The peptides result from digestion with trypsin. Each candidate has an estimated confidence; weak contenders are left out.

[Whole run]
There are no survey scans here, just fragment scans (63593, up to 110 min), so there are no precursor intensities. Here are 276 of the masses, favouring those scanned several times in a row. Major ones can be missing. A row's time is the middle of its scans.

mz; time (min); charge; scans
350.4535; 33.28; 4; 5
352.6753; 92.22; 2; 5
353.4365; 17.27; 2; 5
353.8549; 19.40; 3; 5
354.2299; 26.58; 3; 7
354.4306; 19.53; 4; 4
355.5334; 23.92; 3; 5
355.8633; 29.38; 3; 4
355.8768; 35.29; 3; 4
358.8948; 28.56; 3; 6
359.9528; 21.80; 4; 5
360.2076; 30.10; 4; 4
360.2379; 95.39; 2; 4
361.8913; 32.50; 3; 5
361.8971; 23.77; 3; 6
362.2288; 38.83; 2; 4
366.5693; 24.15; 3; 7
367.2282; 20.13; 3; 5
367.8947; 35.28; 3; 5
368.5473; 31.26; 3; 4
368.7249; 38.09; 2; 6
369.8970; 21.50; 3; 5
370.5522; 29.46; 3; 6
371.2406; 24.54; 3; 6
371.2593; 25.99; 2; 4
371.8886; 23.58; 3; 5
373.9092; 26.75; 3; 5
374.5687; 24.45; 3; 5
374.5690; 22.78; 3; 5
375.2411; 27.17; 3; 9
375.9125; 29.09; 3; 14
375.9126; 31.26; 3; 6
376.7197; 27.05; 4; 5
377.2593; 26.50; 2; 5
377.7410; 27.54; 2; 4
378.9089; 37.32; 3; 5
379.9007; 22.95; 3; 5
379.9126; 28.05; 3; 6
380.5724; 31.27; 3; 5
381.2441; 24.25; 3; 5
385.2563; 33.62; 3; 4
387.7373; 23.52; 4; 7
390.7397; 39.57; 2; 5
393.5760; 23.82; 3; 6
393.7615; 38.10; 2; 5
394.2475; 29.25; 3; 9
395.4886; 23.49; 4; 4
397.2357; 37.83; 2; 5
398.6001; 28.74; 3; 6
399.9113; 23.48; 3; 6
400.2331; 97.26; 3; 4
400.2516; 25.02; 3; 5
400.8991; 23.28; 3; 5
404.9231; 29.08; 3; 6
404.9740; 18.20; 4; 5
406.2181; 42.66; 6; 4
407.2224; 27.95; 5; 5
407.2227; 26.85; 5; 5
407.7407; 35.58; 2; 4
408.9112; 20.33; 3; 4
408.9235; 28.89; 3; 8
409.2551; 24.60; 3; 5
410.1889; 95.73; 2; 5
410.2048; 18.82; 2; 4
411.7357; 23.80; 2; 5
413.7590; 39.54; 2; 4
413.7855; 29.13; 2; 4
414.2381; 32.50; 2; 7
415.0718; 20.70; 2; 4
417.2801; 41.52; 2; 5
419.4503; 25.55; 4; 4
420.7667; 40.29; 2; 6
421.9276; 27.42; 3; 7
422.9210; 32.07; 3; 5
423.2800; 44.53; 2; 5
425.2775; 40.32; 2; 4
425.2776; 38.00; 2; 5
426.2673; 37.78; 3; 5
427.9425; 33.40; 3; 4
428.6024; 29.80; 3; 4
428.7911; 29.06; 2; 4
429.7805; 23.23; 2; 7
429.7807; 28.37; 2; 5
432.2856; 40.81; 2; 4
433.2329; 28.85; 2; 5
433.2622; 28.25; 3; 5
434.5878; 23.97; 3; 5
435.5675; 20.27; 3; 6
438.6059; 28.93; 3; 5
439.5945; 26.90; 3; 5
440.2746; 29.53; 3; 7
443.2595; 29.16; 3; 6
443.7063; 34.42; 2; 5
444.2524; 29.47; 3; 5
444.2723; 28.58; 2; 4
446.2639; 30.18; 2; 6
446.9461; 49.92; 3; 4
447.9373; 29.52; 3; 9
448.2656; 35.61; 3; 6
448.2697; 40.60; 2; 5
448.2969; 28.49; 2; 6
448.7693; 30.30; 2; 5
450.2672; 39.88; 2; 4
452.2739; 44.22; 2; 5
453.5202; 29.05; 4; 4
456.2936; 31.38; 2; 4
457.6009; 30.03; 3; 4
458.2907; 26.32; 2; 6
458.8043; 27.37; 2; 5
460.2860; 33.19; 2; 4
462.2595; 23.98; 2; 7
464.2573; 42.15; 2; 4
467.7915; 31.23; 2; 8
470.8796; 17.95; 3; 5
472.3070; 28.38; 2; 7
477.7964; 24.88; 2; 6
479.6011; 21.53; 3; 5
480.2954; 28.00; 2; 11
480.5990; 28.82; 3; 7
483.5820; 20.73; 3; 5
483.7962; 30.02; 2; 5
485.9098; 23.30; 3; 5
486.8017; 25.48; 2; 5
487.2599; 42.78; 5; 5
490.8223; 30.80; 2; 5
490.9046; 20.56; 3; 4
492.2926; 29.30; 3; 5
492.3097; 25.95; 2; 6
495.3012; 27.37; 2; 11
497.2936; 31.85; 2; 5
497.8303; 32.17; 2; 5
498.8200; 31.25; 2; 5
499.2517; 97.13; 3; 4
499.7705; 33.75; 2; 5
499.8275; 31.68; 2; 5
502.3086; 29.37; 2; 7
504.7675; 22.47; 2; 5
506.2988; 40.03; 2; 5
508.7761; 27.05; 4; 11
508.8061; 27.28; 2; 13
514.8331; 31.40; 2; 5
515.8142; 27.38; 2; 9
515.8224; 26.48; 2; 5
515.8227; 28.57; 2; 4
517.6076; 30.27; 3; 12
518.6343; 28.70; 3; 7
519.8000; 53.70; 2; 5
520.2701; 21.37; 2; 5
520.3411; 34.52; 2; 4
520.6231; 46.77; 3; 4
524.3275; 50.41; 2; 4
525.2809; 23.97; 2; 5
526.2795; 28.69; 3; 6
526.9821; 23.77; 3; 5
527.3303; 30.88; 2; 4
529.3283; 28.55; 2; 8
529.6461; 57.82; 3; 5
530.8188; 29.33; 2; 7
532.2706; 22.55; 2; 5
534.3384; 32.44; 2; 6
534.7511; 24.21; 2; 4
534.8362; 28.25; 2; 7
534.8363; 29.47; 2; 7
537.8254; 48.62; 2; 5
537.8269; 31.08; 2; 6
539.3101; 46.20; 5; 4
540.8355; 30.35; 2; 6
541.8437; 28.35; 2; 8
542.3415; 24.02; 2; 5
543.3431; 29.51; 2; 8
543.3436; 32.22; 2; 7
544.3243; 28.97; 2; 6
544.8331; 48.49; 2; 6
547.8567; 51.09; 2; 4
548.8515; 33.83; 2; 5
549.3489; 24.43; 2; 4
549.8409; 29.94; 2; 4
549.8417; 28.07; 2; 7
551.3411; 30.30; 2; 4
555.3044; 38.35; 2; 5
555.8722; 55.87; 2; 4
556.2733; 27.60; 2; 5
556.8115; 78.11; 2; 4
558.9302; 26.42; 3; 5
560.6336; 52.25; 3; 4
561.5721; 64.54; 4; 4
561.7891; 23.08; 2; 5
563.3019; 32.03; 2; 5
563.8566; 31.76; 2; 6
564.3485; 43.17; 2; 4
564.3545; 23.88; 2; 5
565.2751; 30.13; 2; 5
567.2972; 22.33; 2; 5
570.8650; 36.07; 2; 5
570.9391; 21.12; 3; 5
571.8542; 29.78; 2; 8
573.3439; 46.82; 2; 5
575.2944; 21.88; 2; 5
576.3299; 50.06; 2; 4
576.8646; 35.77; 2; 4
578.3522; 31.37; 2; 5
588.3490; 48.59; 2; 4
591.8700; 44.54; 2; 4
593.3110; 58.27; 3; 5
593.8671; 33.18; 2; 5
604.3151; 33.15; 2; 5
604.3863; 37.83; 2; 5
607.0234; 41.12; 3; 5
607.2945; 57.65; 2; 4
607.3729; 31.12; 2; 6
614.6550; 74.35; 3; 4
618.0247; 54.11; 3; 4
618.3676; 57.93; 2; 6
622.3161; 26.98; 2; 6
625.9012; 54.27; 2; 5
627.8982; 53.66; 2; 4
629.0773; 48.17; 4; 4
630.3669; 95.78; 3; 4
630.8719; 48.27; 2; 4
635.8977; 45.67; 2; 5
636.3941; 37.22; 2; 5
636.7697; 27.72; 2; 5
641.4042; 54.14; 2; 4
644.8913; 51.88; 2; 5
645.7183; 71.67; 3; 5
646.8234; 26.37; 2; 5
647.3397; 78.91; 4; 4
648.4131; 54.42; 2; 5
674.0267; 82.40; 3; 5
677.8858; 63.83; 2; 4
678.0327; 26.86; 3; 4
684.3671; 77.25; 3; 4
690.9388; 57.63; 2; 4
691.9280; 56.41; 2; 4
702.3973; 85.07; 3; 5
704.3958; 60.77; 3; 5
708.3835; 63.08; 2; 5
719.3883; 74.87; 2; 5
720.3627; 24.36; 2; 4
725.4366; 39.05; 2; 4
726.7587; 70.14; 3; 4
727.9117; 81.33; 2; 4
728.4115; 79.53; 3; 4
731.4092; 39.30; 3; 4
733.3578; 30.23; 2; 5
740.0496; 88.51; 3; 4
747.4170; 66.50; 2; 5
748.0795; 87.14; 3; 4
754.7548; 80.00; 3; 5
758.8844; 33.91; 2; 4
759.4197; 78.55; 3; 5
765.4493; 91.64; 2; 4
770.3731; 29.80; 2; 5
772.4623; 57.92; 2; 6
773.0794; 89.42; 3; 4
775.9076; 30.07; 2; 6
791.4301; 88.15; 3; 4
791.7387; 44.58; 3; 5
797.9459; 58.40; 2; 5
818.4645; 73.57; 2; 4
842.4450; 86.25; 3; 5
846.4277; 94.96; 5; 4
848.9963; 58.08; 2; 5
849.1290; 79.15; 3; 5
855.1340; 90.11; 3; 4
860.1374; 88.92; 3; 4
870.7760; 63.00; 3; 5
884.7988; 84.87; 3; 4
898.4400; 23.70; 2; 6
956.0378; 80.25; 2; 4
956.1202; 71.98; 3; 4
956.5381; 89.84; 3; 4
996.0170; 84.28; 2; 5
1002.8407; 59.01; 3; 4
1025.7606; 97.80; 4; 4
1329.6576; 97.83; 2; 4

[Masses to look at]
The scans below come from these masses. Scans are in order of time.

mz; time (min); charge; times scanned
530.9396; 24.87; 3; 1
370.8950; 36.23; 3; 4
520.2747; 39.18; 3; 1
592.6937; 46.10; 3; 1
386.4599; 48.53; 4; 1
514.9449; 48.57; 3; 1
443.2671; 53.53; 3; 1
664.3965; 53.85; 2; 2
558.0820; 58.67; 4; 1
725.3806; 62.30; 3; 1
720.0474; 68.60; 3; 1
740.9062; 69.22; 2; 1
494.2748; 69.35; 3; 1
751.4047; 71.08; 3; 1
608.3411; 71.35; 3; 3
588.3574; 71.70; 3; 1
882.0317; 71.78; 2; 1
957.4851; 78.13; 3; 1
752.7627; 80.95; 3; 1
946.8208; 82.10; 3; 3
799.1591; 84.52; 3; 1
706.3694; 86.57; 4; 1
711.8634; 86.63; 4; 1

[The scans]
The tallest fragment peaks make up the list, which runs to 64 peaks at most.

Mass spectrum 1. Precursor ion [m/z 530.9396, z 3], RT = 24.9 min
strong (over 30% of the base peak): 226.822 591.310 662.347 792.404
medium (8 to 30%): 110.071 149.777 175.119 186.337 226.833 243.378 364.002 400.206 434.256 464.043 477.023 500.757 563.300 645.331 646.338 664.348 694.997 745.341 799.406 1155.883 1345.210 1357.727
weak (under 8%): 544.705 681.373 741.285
Fragment assignments:
- 110.071: immonium H
- 175.119: y1
- 400.206: y7(2+)
- 434.256: b1
- 500.757: b6(2+)
- 563.300: b2
- 591.310: y5
- 646.338: b3-H2O
- 662.347: y6
- 664.348: b3
- 792.404: b4
- 799.406: y7
Peptide candidates:
1. [TMTpro]-EETQHATVSER [near certain]

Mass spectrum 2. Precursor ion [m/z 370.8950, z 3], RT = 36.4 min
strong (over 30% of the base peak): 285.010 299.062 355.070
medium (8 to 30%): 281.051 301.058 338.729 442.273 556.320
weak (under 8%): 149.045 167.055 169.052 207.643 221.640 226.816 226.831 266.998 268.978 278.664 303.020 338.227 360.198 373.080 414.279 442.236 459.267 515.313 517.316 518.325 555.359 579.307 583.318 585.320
Fragment assignments:
- 221.640: b1(2+)
- 278.664: y5(2+)
- 360.198: y3
- 414.279: a1
- 442.236: y4-NH3
- 442.273: b1
- 459.267: y4
- 555.359: b2
- 556.320: y5
Peptide candidates:
1. [TMTpro]-HLPVGQR [near certain]

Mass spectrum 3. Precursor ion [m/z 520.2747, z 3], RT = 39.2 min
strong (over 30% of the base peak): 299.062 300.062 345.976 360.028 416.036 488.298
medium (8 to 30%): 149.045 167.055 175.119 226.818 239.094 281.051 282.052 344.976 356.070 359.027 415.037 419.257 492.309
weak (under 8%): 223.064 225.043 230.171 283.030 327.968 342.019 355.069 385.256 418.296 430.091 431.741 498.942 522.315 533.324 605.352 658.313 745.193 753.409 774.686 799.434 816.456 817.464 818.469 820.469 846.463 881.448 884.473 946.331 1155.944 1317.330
Fragment assignments:
- 175.119: y1
- 385.256: y3
- 418.296: b1
- 498.942: precursor-CH4SO(3+)
- 522.315: y4
- 533.324: b2
- 605.352: y5-CH4SO
- 753.409: b4
- 799.434: y7-CH4SO
Peptide candidates:
1. [TMTpro]-LDYGHM[Oxidation]HPIR [very likely]

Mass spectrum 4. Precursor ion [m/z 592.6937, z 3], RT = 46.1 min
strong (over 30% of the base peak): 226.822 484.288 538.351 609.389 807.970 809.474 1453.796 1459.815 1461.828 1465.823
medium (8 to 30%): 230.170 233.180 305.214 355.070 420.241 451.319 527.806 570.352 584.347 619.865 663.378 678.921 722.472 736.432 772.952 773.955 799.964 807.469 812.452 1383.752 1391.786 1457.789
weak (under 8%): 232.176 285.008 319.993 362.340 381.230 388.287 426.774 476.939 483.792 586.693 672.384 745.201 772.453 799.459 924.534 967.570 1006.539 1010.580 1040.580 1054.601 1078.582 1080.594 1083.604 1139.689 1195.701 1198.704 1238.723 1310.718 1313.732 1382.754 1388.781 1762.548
Fragment assignments:
- 305.214: tag ion
- 420.241: b1
- 426.774: b2(2+)
- 451.319: y1
- 484.288: b3(2+)
- 527.806: b4(2+)
- 538.351: y2
- 584.347: b5(2+)
- 586.693: precursor-H2O(3+)
- 609.389: y3
- 619.865: b6(2+)
- 663.378: b7(2+)
- 678.921: y7(2+)
- 722.472: y4
- 924.534: y6
- 967.570: b3
- 1054.601: b4
- 1238.723: b6
Peptide candidates:
1. [TMTpro]-DK[TMTpro]DSLASK[TMTpro] [near certain]

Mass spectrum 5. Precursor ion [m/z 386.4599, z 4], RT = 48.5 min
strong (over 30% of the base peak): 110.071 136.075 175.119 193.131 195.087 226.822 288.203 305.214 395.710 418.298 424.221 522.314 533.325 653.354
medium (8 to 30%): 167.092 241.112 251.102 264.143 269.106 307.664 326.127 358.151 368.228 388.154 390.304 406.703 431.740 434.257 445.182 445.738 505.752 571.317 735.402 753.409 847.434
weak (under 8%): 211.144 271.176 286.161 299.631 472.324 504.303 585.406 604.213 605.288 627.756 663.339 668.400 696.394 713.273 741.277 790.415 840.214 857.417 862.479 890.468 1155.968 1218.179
Against scan 3, this peptide measures about 15.99 Da lighter. The peaks in common include that scan's b1, b2, b4, y1 and y4.
Fragment assignments:
- 110.071: immonium H
- 136.075: immonium Y
- 167.092: int GH-CO
- 175.119: y1
- 193.131: y3(2+)
- 195.087: int GH
- 211.144: int PI
- 241.112: int HM-CO
- 264.143: y6(3+)
- 269.106: int HM
- 271.176: y2-NH3
- 288.203: y2
- 305.214: tag ion
- 326.127: int GHM
- 358.151: int YGH
- 368.228: y3-NH3
- 390.304: a1
- 395.710: y6(2+)
- 418.298: b1
- 424.221: y7(2+)
- 445.738: b5(2+)
- 504.303: y4-H2O
- 505.752: y8(2+)
- 522.314: y4
- 533.325: b2
- 653.354: y5
- 668.400: a3
- 696.394: b3
- 735.402: b4-H2O
- 753.409: b4
- 790.415: y6
- 847.434: y7
- 862.479: a5
- 890.468: b5
Peptide candidates:
1. [TMTpro]-LDYGHMHPIR [near certain]

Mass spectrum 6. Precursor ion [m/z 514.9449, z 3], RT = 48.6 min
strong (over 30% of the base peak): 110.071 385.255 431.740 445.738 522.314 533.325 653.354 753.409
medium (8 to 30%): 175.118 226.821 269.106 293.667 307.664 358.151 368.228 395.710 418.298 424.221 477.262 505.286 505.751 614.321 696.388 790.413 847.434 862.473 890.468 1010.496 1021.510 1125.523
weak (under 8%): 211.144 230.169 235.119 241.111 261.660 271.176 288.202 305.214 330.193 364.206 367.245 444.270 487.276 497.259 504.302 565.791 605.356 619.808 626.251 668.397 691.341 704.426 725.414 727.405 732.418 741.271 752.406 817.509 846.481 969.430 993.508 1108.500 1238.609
The same neutral mass as scan 5, in a different charge state and at about the same time. The peaks in common include that scan's y2, y4, y5, y6, y6(2+), y7, y7(2+) and y8(2+).
Fragment assignments:
- 110.071: immonium H
- 175.118: y1
- 211.144: int PI
- 235.119: int HP
- 241.111: int HM-CO
- 261.660: y4(2+)
- 269.106: int HM
- 271.176: y2-NH3
- 288.202: y2
- 305.214: tag ion
- 358.151: int YGH
- 367.245: y3-H2O
- 368.228: y3-NH3
- 385.255: y3
- 395.710: y6(2+)
- 418.298: b1
- 424.221: y7(2+)
- 445.738: b5(2+)
- 504.302: y4-H2O
- 505.286: y4-NH3
- 505.751: y8(2+)
- 522.314: y4
- 533.325: b2
- 653.354: y5
- 668.397: a3
- 696.388: b3
- 725.414: a4
- 753.409: b4
- 790.413: y6
- 847.434: y7
- 862.473: a5
- 890.468: b5
- 993.508: a6
- 1010.496: y8
- 1021.510: b6
- 1108.500: y9-NH3
- 1125.523: y9
Peptide candidates:
1. [TMTpro]-LDYGHMHPIR [near certain]

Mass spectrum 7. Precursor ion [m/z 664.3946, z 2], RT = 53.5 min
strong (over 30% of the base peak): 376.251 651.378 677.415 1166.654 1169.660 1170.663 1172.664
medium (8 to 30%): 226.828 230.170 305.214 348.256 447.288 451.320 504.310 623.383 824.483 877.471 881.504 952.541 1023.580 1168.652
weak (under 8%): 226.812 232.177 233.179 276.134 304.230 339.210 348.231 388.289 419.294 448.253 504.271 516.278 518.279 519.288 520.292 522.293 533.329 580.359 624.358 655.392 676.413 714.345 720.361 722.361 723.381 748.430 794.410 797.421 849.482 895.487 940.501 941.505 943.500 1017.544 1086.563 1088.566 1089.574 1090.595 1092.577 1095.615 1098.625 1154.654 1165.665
Fragment assignments:
- 276.134: int AGF
- 305.214: tag ion
- 348.256: a1
- 376.251: b1
- 419.294: a2
- 447.288: b2
- 451.320: y1
- 504.310: b3
- 580.359: y2
- 623.383: a4
- 651.378: b4
- 655.392: precursor-H2O(2+)
- 677.415: y3
- 748.430: b5
- 824.483: y4
- 849.482: a6
- 877.471: b6
- 881.504: y5
- 952.541: y6
Peptide candidates:
1. [TMTpro]-AAGFPEK[TMTpro] [near certain]

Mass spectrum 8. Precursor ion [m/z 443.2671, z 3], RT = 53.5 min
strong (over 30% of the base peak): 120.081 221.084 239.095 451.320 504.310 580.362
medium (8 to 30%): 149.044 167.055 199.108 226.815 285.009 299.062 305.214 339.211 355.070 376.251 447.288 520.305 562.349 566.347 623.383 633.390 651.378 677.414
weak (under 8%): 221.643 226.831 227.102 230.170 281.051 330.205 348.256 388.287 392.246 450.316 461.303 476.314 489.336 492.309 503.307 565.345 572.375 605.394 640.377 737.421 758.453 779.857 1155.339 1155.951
The same neutral mass as scan 7, at another charge and at about the same time. Shared peaks include that scan's b1, b2, b3, b4, y1, y2 and y3.
Fragment assignments:
- 120.081: immonium F
- 199.108: int PE-CO
- 227.102: int PE
- 305.214: tag ion
- 330.205: y3-H2O(2+)
- 339.211: y3(2+)
- 348.256: a1
- 376.251: b1
- 447.288: b2
- 451.320: y1
- 476.314: a3
- 504.310: b3
- 562.349: y2-H2O
- 580.362: y2
- 623.383: a4
- 651.378: b4
- 677.414: y3
Peptide candidates:
1. [TMTpro]-AAGFPEK[TMTpro] [near certain]

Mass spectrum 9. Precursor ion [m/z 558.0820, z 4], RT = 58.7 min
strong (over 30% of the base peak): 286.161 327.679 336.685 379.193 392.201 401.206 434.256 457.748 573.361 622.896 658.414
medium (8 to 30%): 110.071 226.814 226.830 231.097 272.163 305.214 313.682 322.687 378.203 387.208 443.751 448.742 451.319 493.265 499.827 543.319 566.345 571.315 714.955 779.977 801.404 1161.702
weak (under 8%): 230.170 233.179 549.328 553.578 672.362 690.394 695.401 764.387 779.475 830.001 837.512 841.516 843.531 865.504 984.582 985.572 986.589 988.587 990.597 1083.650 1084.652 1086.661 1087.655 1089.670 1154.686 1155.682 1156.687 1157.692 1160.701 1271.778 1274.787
Fragment assignments:
- 110.071: immonium H
- 231.097: int TE
- 286.161: b2(2+)
- 305.214: tag ion
- 327.679: b3-H2O(2+)
- 336.685: b3(2+)
- 392.201: b4-H2O(2+)
- 401.206: b4(2+)
- 434.256: b1
- 448.742: b5-H2O(2+)
- 451.319: y1
- 457.748: b5(2+)
- 493.265: b6(2+)
- 499.827: y3(2+)
- 543.319: a2
- 553.578: precursor-H2O(4+)
- 566.345: y2
- 571.315: b2
- 573.361: y4(2+)
- 622.896: y5(2+)
- 658.414: y6(2+)
- 672.362: b3
- 695.401: int FK[TMTpro]D
- 714.955: y7(2+)
- 779.475: y8(2+)
- 779.977: y8(2+) iso1
- 801.404: b4
- 830.001: y9(2+)
Peptide candidates:
1. [TMTpro]-EHTEIAVFK[TMTpro]DK[TMTpro] [near certain]

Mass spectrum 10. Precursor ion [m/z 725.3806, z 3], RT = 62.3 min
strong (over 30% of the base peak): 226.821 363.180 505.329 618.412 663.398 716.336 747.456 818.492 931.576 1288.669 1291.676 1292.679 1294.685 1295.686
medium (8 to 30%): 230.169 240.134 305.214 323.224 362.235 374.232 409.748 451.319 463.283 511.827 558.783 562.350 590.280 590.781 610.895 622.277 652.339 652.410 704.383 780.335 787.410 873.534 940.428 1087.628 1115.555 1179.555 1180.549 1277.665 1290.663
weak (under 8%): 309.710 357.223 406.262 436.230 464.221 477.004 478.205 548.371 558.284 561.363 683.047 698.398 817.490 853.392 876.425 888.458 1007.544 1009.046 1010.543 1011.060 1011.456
Fragment assignments:
- 240.134: int PAA
- 305.214: tag ion
- 357.223: y3-CH4SO
- 406.262: b1
- 464.221: int PAASH
- 505.329: b2
- 590.280: y11-CH4SO(2+)
- 590.781: y11-CH4SO(2+) iso1
- 618.412: b3
- 622.277: y11(2+)
- 716.336: y6-CH4SO
- 747.456: b4
- 780.335: y6
- 818.492: b5
- 853.392: y7-CH4SO
- 876.425: y16-NH3(2+)
- 931.576: b6
- 940.428: y8-CH4SO
- 1179.555: y11-CH4SO
- 1180.549: y11-CH4SO iso1
Peptide candidates:
1. [TMTpro]-TVLEALPAASHPM[Oxidation]DVM[Oxidation]R [very likely]
Probably co-isolated: [TMTpro]-GTVTPIVDMGR, charge 2, m/z 725.41; its peaks: y3 363.180, b2 463.283, y4 478.205, b3 562.350, b4 663.398, y7 787.410, b6 873.534, y8 888.458, b8 1087.628

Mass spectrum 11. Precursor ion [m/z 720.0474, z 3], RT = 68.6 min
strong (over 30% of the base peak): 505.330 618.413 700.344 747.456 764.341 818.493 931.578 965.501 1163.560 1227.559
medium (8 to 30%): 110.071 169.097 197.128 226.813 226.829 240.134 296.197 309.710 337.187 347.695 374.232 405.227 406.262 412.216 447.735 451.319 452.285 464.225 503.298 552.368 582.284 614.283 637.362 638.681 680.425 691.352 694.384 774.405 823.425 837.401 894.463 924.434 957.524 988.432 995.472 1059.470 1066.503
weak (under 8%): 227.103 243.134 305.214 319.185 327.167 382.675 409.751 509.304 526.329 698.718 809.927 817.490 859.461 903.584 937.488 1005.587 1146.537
Relative to scan 10, the neutral mass is about 16.00 Da lighter. Recurring here: scan 10's b1, b2, b3, b4, b5 and b6. Shifted by that mass, divided by the ion's charge: that scan's y6 to 764.341, y11(2+) to 614.283.
Fragment assignments:
- 110.071: immonium H
- 240.134: int PAA
- 305.214: tag ion
- 327.167: int PAAS
- 382.675: y6(2+)
- 405.227: y3
- 406.262: b1
- 464.225: int PAASH
- 505.330: b2
- 582.284: y11-CH4SO(2+)
- 614.283: y11(2+)
- 618.413: b3
- 698.718: precursor-CH4SO(3+)
- 700.344: y6-CH4SO
- 747.456: b4
- 764.341: y6
- 818.493: b5
- 837.401: y7-CH4SO
- 903.584: a6
- 924.434: y8-CH4SO
- 931.578: b6
- 988.432: y8
- 995.472: y9-CH4SO
- 1059.470: y9
- 1066.503: y10-CH4SO
- 1163.560: y11-CH4SO
- 1227.559: y11
Peptide candidates:
1. [TMTpro]-TVLEALPAASHPM[Oxidation]DVMR [very likely]

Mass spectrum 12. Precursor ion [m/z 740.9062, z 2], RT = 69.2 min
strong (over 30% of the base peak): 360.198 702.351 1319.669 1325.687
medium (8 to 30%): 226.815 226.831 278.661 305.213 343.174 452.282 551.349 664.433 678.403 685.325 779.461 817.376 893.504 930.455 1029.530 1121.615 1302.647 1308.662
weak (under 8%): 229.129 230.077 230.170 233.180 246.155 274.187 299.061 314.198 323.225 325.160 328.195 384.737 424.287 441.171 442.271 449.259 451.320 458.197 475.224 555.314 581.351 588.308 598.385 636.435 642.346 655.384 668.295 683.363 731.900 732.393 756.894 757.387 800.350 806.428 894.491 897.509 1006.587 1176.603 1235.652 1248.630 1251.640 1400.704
Fragment assignments:
- 229.129: y2-NH3
- 230.077: int DN
- 246.155: y2
- 305.213: tag ion
- 343.174: y3-NH3
- 360.198: y3
- 424.287: a1
- 452.282: b1
- 458.197: y4-NH3
- 475.224: y4
- 551.349: b2
- 588.308: y5
- 636.435: a3
- 664.433: b3
- 685.325: y6-NH3
- 702.351: y6
- 731.900: precursor-H2O(2+)
- 732.393: precursor-NH3(2+)
- 779.461: b4
- 800.350: y7-NH3
- 817.376: y7
- 893.504: b5
- 930.455: y8
- 1006.587: b6
- 1029.530: y9
- 1121.615: b7
- 1235.652: b8
Peptide candidates:
1. [TMTpro]-FVIDNIDNAR [near certain]

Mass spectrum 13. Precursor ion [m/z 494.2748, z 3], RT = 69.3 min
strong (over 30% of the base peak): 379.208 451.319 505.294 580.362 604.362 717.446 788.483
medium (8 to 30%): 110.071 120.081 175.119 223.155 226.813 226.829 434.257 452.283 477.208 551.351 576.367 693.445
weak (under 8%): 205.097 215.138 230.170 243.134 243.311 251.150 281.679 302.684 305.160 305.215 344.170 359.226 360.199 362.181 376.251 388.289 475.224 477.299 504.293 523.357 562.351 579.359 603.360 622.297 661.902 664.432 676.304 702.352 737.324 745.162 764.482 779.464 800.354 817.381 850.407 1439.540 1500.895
Same neutral mass as scan 12, in a different charge state and at about the same time. Recurring here: that scan's b1, b2, b3, b4, y3, y4, y6 and y7.
Fragment assignments:
- 120.081: immonium F
- 175.119: y1
- 305.215: tag ion
- 360.199: y3
- 452.283: b1
- 475.224: y4
- 523.357: a2
- 551.351: b2
- 664.432: b3
- 702.352: y6
- 779.464: b4
- 800.354: y7-NH3
- 817.381: y7
Peptide candidates:
1. [TMTpro]-FVIDNIDNAR [very likely]

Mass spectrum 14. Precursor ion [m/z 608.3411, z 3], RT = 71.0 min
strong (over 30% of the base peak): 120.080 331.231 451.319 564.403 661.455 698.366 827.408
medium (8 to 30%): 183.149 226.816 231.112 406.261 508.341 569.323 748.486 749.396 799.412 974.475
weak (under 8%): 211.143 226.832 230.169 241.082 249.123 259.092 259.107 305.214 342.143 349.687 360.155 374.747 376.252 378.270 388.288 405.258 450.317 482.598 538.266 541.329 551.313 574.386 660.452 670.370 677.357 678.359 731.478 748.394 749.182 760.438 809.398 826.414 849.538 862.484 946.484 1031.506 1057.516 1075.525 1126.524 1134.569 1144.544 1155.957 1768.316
Fragment assignments:
- 120.080: immonium F
- 183.149: int PL-CO
- 211.143: int PL
- 231.112: int FT-H2O
- 241.082: int EE-H2O
- 249.123: int FT
- 259.092: int EE
- 305.214: tag ion
- 331.231: y3(2+)
- 374.747: y4(2+)
- 378.270: a1
- 406.261: b1
- 451.319: y1
- 541.329: a2
- 551.313: b2-H2O
- 564.403: y2
- 569.323: b2
- 661.455: y3
- 670.370: a3
- 698.366: b3
- 748.486: y4
- 799.412: a4
- 809.398: b4-H2O
- 827.408: b4
- 849.538: y5
- 946.484: a5
- 974.475: b5
- 1057.516: b6-H2O
- 1075.525: b6
- 1144.544: b7-H2O
Peptide candidates:
1. [TMTpro]-TYEEFTSPLK[TMTpro] [near certain]

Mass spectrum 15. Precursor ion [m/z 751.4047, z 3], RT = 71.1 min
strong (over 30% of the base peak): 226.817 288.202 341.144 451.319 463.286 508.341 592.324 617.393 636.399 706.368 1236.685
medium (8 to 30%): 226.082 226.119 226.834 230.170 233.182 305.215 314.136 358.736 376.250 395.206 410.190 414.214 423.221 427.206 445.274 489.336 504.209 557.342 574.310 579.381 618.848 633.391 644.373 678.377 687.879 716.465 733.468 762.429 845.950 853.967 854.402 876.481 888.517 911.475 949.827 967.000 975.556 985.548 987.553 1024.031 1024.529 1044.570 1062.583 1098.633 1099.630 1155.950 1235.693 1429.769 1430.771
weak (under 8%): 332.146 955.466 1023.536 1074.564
Fragment assignments:
- 305.215: tag ion
- 376.250: b1
- 451.319: y1
- 489.336: b2
- 508.341: y2
- 579.381: y3
- 617.393: b3
- 636.399: y4
- 716.465: b4
- 888.517: b6
- 975.556: b7
- 1044.570: b8-H2O
- 1062.583: b8
Peptide candidates:
1. [TMTpro]-ALQVGDSSYYDLGAGK[TMTpro] [near certain]
Probably co-isolated: [TMTpro]-ASENM[Oxidation]TPQDYIGHHLNNLQLDLR, charge 4, m/z 750.63; its peaks: y2 288.202, b2 463.286, b3 592.324, y5 644.373, b4 706.368, y8 985.548, y9 1098.633, y10 1235.693, y12 1429.769

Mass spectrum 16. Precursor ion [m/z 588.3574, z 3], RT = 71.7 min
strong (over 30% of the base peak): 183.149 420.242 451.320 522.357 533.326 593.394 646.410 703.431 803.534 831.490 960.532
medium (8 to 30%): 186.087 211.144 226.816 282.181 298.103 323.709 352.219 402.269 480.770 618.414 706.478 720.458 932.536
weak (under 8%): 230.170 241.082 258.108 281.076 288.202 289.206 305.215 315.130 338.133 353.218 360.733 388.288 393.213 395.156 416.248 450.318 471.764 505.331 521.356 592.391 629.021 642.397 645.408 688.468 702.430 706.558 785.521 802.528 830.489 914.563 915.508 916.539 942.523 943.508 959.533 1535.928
Fragment assignments:
- 183.149: int PL-CO
- 186.087: int GQ
- 211.144: int PL
- 258.108: int QE
- 282.181: int PLA
- 305.215: tag ion
- 315.130: int GQE
- 353.218: int PLAA
- 402.269: y5(2+)
- 420.242: b1
- 451.320: y1
- 505.331: a2
- 522.357: y2
- 533.326: b2
- 593.394: y3
- 618.414: a3
- 646.410: b3
- 688.468: y4-H2O
- 703.431: b4
- 706.478: y4
- 803.534: y5
- 831.490: b5
- 914.563: y6-H2O
- 932.536: a6
- 942.523: b6-H2O
- 943.508: b6-NH3
- 960.532: b6
Peptide candidates:
1. [TMTpro]-DLLGQEPLAAK[TMTpro] [near certain]

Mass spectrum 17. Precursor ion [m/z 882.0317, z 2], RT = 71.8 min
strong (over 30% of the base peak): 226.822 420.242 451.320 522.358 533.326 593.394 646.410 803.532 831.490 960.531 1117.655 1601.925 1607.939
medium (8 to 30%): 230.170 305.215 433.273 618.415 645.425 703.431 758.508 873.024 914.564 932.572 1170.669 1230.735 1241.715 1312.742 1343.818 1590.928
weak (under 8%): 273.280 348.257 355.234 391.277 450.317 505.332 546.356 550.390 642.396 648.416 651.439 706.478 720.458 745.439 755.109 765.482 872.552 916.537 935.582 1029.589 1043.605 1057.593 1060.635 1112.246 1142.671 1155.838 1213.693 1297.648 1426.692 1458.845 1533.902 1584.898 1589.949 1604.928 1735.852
Same neutral mass as scan 16, at another charge and at about the same time. Recurring here: that scan's b4, b5, b6, y1, y2, y3, y4 and y5.
Fragment assignments:
- 305.215: tag ion
- 420.242: b1
- 451.320: y1
- 505.332: a2
- 522.358: y2
- 533.326: b2
- 593.394: y3
- 618.415: a3
- 646.410: b3
- 703.431: b4
- 706.478: y4
- 803.532: y5
- 831.490: b5
- 873.024: precursor-H2O(2+)
- 914.564: y6-H2O
- 932.572: y6
- 960.531: b6
- 1029.589: a7
- 1043.605: y7-NH3
- 1057.593: b7
- 1060.635: y7
- 1117.655: y8
- 1142.671: a8
- 1170.669: b8
- 1230.735: y9
- 1241.715: b9
- 1312.742: b10
- 1343.818: y10
Peptide candidates:
1. [TMTpro]-DLLGQEPLAAK[TMTpro] [near certain]

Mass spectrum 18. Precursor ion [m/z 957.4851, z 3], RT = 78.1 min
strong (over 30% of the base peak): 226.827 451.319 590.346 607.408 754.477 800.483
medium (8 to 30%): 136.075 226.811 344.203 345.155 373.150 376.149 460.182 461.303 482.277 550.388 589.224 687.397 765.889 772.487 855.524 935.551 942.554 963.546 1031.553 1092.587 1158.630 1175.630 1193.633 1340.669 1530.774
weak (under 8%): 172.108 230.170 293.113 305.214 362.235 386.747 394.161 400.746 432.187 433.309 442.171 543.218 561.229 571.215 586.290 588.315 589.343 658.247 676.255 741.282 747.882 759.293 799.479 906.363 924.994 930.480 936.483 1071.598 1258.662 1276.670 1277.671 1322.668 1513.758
Fragment assignments:
- 136.075: immonium Y
- 293.113: int YE
- 305.214: tag ion
- 362.235: b1
- 373.150: int PGW[Dioxidation]
- 376.149: int YET-H2O
- 394.161: int YET
- 433.309: a2
- 451.319: y1
- 460.182: int PGW[Dioxidation]S
- 461.303: b2
- 550.388: y2
- 589.224: int PGW[Dioxidation]SE
- 590.346: b3
- 607.408: y3
- 676.255: int PGW[Dioxidation]SES
- 687.397: b4
- 754.477: y4
- 765.889: y11(2+)
- 772.487: a5
- 800.483: b5
- 855.524: y5
- 935.551: a6
- 942.554: y6
- 963.546: b6
- 1071.598: y7
- 1092.587: b7
- 1158.630: y8
- 1175.630: b8-H2O
- 1193.633: b8
- 1276.670: b9-CH4SO
- 1277.671: b9-CH4SO iso1
- 1322.668: b9-H2O
- 1340.669: b9
- 1513.758: y11-NH3
- 1530.774: y11
Peptide candidates:
1. [TMTpro]-GVEPIYETM[Oxidation]PGW[Dioxidation]SESTFGVK[TMTpro] [very likely]

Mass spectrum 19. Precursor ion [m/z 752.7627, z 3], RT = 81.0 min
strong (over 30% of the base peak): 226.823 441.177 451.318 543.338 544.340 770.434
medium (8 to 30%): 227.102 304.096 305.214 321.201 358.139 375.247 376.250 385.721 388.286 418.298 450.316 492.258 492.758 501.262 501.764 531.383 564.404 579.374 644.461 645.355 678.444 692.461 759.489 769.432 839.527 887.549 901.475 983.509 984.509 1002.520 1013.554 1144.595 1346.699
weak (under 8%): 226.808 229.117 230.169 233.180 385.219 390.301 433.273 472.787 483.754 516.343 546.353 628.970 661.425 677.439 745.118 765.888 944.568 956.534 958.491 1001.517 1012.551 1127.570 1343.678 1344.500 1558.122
Fragment assignments:
- 305.214: tag ion
- 390.301: a1
- 418.298: b1
- 451.318: y1
- 531.383: b2
- 579.374: y2
- 644.461: b3
- 692.461: y3
- 759.489: b4
- 839.527: y4
- 887.549: b5
- 944.568: b6
Peptide candidates:
1. [TMTpro]-ILIDQGTQDEFLQK[TMTpro] [near certain]
Probably co-isolated: [TMTpro]-APAPEMTIMGDYNLK[TMTpro], charge 3, m/z 753.74; its peaks: b3 544.340, y2 564.404, y3 678.444, b5 770.434, b6 901.475, y5 956.534, b7 1002.520, y6 1013.554, y7 1144.595

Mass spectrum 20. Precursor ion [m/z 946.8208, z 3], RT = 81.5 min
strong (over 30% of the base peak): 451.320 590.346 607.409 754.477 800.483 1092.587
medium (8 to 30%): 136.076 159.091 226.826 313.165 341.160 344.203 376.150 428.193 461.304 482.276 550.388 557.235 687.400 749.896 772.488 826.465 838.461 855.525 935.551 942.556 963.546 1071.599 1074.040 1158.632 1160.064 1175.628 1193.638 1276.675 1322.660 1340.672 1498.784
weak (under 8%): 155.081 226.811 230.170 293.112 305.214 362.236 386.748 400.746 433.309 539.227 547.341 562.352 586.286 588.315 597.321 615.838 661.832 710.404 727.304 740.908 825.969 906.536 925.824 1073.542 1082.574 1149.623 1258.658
Against scan 18, the neutral mass is about 31.99 Da lighter. Recurring here: that scan's y1, y2, y3, y4, y5, y6, y7 and y8. Moved by the same mass, divided by the ion's charge: that scan's y11 to 1498.784, y11(2+) to 749.896.
Fragment assignments:
- 136.076: immonium Y
- 155.081: int PG
- 159.091: immonium W
- 293.112: int YE
- 305.214: tag ion
- 341.160: int PGW
- 362.236: b1
- 428.193: int PGWS
- 433.309: a2
- 451.320: y1
- 461.304: b2
- 550.388: y2
- 557.235: int PGWSE
- 562.352: a3
- 590.346: b3
- 607.409: y3
- 687.400: b4
- 749.896: y11(2+)
- 754.477: y4
- 772.488: a5
- 800.483: b5
- 855.525: y5
- 935.551: a6
- 942.556: y6
- 963.546: b6
- 1071.599: y7
- 1092.587: b7
- 1158.632: y8
- 1175.628: b8-H2O
- 1193.638: b8
- 1276.675: b9-CH4SO
- 1322.660: b9-H2O
- 1340.672: b9
- 1498.784: y11
Peptide candidates:
1. [TMTpro]-GVEPIYETM[Oxidation]PGWSESTFGVK[TMTpro] [near certain]

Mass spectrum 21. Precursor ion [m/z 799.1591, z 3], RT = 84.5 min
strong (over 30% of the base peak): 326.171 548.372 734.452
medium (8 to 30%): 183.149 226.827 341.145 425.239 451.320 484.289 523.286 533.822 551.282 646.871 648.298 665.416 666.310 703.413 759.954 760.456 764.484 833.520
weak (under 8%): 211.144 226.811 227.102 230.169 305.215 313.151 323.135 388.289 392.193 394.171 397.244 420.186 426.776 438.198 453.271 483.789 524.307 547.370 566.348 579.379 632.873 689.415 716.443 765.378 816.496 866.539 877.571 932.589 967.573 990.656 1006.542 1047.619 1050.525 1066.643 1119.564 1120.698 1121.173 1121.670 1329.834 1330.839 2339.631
Fragment assignments:
- 305.215: tag ion
- 326.171: int VPE
- 426.776: b2(2+)
- 451.320: y1
- 453.271: int PEIL
- 484.289: b3(2+)
- 533.822: b4(2+)
- 566.348: y2
- 646.871: b6(2+)
- 665.416: y3
- 703.413: b7(2+)
- 759.954: b8(2+)
- 760.456: b8(2+) iso1
- 764.484: y4
- 816.496: b9(2+)
- 877.571: y5
- 967.573: b3
- 990.656: y6
- 1066.643: b4
- 1329.834: y9
- 1330.839: y9 iso1
Peptide candidates:
1. [TMTpro]-K[TMTpro]DDVPEILIVVDK[TMTpro] [near certain]

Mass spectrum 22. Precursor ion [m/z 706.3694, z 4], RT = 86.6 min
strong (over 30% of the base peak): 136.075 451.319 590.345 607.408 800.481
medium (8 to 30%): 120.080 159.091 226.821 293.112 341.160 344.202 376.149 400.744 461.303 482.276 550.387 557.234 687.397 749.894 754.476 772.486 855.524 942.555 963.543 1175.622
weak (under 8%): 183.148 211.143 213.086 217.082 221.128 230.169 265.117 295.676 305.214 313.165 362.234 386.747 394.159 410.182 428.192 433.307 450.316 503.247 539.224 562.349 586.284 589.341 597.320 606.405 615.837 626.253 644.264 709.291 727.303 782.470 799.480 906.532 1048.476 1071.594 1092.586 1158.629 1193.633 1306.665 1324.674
Against scan 20, this peptide measures about 15.99 Da lighter. The peaks in common include scan 20's y2, y3, y4, y5, y6, y7, y8 and y11(2+). Shifted by that mass: that scan's b9 to 1324.674.
Fragment assignments:
- 120.080: immonium F
- 136.075: immonium Y
- 159.091: immonium W
- 183.148: int PI-CO
- 211.143: int PI
- 217.082: int SE
- 265.117: int YE-CO
- 293.112: int YE
- 305.214: tag ion
- 341.160: int PGW
- 362.234: b1
- 376.149: int YET-H2O
- 394.159: int YET
- 428.192: int PGWS
- 433.307: a2
- 451.319: y1
- 461.303: b2
- 503.247: int EPIY
- 550.387: y2
- 557.234: int PGWSE
- 562.349: a3
- 590.345: b3
- 607.408: y3
- 644.264: int PGWSES
- 687.397: b4
- 749.894: y11(2+)
- 754.476: y4
- 772.486: a5
- 782.470: b5-H2O
- 800.481: b5
- 855.524: y5
- 942.555: y6
- 963.543: b6
- 1071.594: y7
- 1092.586: b7
- 1158.629: y8
- 1175.622: b8-H2O
- 1193.633: b8
- 1306.665: b9-H2O
- 1324.674: b9
Peptide candidates:
1. [TMTpro]-GVEPIYETMPGWSESTFGVK[TMTpro] [near certain]

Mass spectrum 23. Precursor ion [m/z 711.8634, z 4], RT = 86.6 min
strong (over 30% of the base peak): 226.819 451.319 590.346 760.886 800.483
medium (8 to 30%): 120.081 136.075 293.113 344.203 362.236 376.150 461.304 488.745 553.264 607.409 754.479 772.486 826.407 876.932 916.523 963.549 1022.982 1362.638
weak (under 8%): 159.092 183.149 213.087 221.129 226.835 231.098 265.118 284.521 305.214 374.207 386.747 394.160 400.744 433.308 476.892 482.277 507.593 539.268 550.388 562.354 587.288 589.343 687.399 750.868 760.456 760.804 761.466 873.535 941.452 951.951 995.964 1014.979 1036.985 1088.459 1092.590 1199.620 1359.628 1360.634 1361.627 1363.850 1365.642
Compared with scan 22, this peptide measures about 21.98 Da heavier. The peaks in common include that scan's b4, b5, b6, b7, y1, y2, y3 and y4. Moved by the same mass, divided by the ion's charge: that scan's y11(2+) to 760.886.
Fragment assignments:
- 120.081: immonium F
- 136.075: immonium Y
- 159.092: immonium W
- 213.087: int ET-H2O
- 231.098: int ET
- 265.118: int YE-CO
- 293.113: int YE
- 305.214: tag ion
- 362.236: b1
- 374.207: int PIY
- 376.150: int YET-H2O
- 394.160: int YET
- 433.308: a2
- 451.319: y1
- 461.304: b2
- 550.388: y2
- 562.354: a3
- 590.346: b3
- 607.409: y3
- 687.399: b4
- 754.479: y4
- 760.886: y11(2+)
- 772.486: a5
- 800.483: b5
- 826.407: y12(2+)
- 876.932: y13(2+)
- 941.452: y14(2+)
- 963.549: b6
- 1022.982: y15(2+)
- 1092.590: b7
Peptide candidates:
1. [TMTpro]-GVEPIYETMPGWSESTFGVK[TMTpro] plus a sodium ion in place of a proton (+21.982 Da), site not determined [very likely]

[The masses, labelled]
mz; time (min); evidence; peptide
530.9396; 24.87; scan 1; [TMTpro]-EETQHATVSER
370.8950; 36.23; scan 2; [TMTpro]-HLPVGQR
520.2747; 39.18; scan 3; [TMTpro]-LDYGHM[Oxidation]HPIR
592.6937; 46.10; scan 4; [TMTpro]-DK[TMTpro]DSLASK[TMTpro]
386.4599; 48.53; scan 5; [TMTpro]-LDYGHMHPIR
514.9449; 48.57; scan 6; [TMTpro]-LDYGHMHPIR
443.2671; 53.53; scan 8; [TMTpro]-AAGFPEK[TMTpro]
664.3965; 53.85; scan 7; [TMTpro]-AAGFPEK[TMTpro]
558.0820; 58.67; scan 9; [TMTpro]-EHTEIAVFK[TMTpro]DK[TMTpro]
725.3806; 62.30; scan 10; [TMTpro]-TVLEALPAASHPM[Oxidation]DVM[Oxidation]R
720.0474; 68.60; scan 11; [TMTpro]-TVLEALPAASHPM[Oxidation]DVMR
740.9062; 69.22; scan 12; [TMTpro]-FVIDNIDNAR
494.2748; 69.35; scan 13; [TMTpro]-FVIDNIDNAR
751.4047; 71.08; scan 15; [TMTpro]-ALQVGDSSYYDLGAGK[TMTpro]
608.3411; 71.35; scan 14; [TMTpro]-TYEEFTSPLK[TMTpro]
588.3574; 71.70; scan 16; [TMTpro]-DLLGQEPLAAK[TMTpro]
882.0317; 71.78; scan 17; [TMTpro]-DLLGQEPLAAK[TMTpro]
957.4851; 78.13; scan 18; [TMTpro]-GVEPIYETM[Oxidation]PGW[Dioxidation]SESTFGVK[TMTpro]
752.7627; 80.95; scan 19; [TMTpro]-ILIDQGTQDEFLQK[TMTpro]
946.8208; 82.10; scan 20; [TMTpro]-GVEPIYETM[Oxidation]PGWSESTFGVK[TMTpro]
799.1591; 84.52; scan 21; [TMTpro]-K[TMTpro]DDVPEILIVVDK[TMTpro]
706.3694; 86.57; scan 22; [TMTpro]-GVEPIYETMPGWSESTFGVK[TMTpro]
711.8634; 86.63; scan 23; [TMTpro]-GVEPIYETMPGWSESTFGVK[TMTpro], carrying a sodium ion in place of a proton (+21.982 Da) at an undetermined site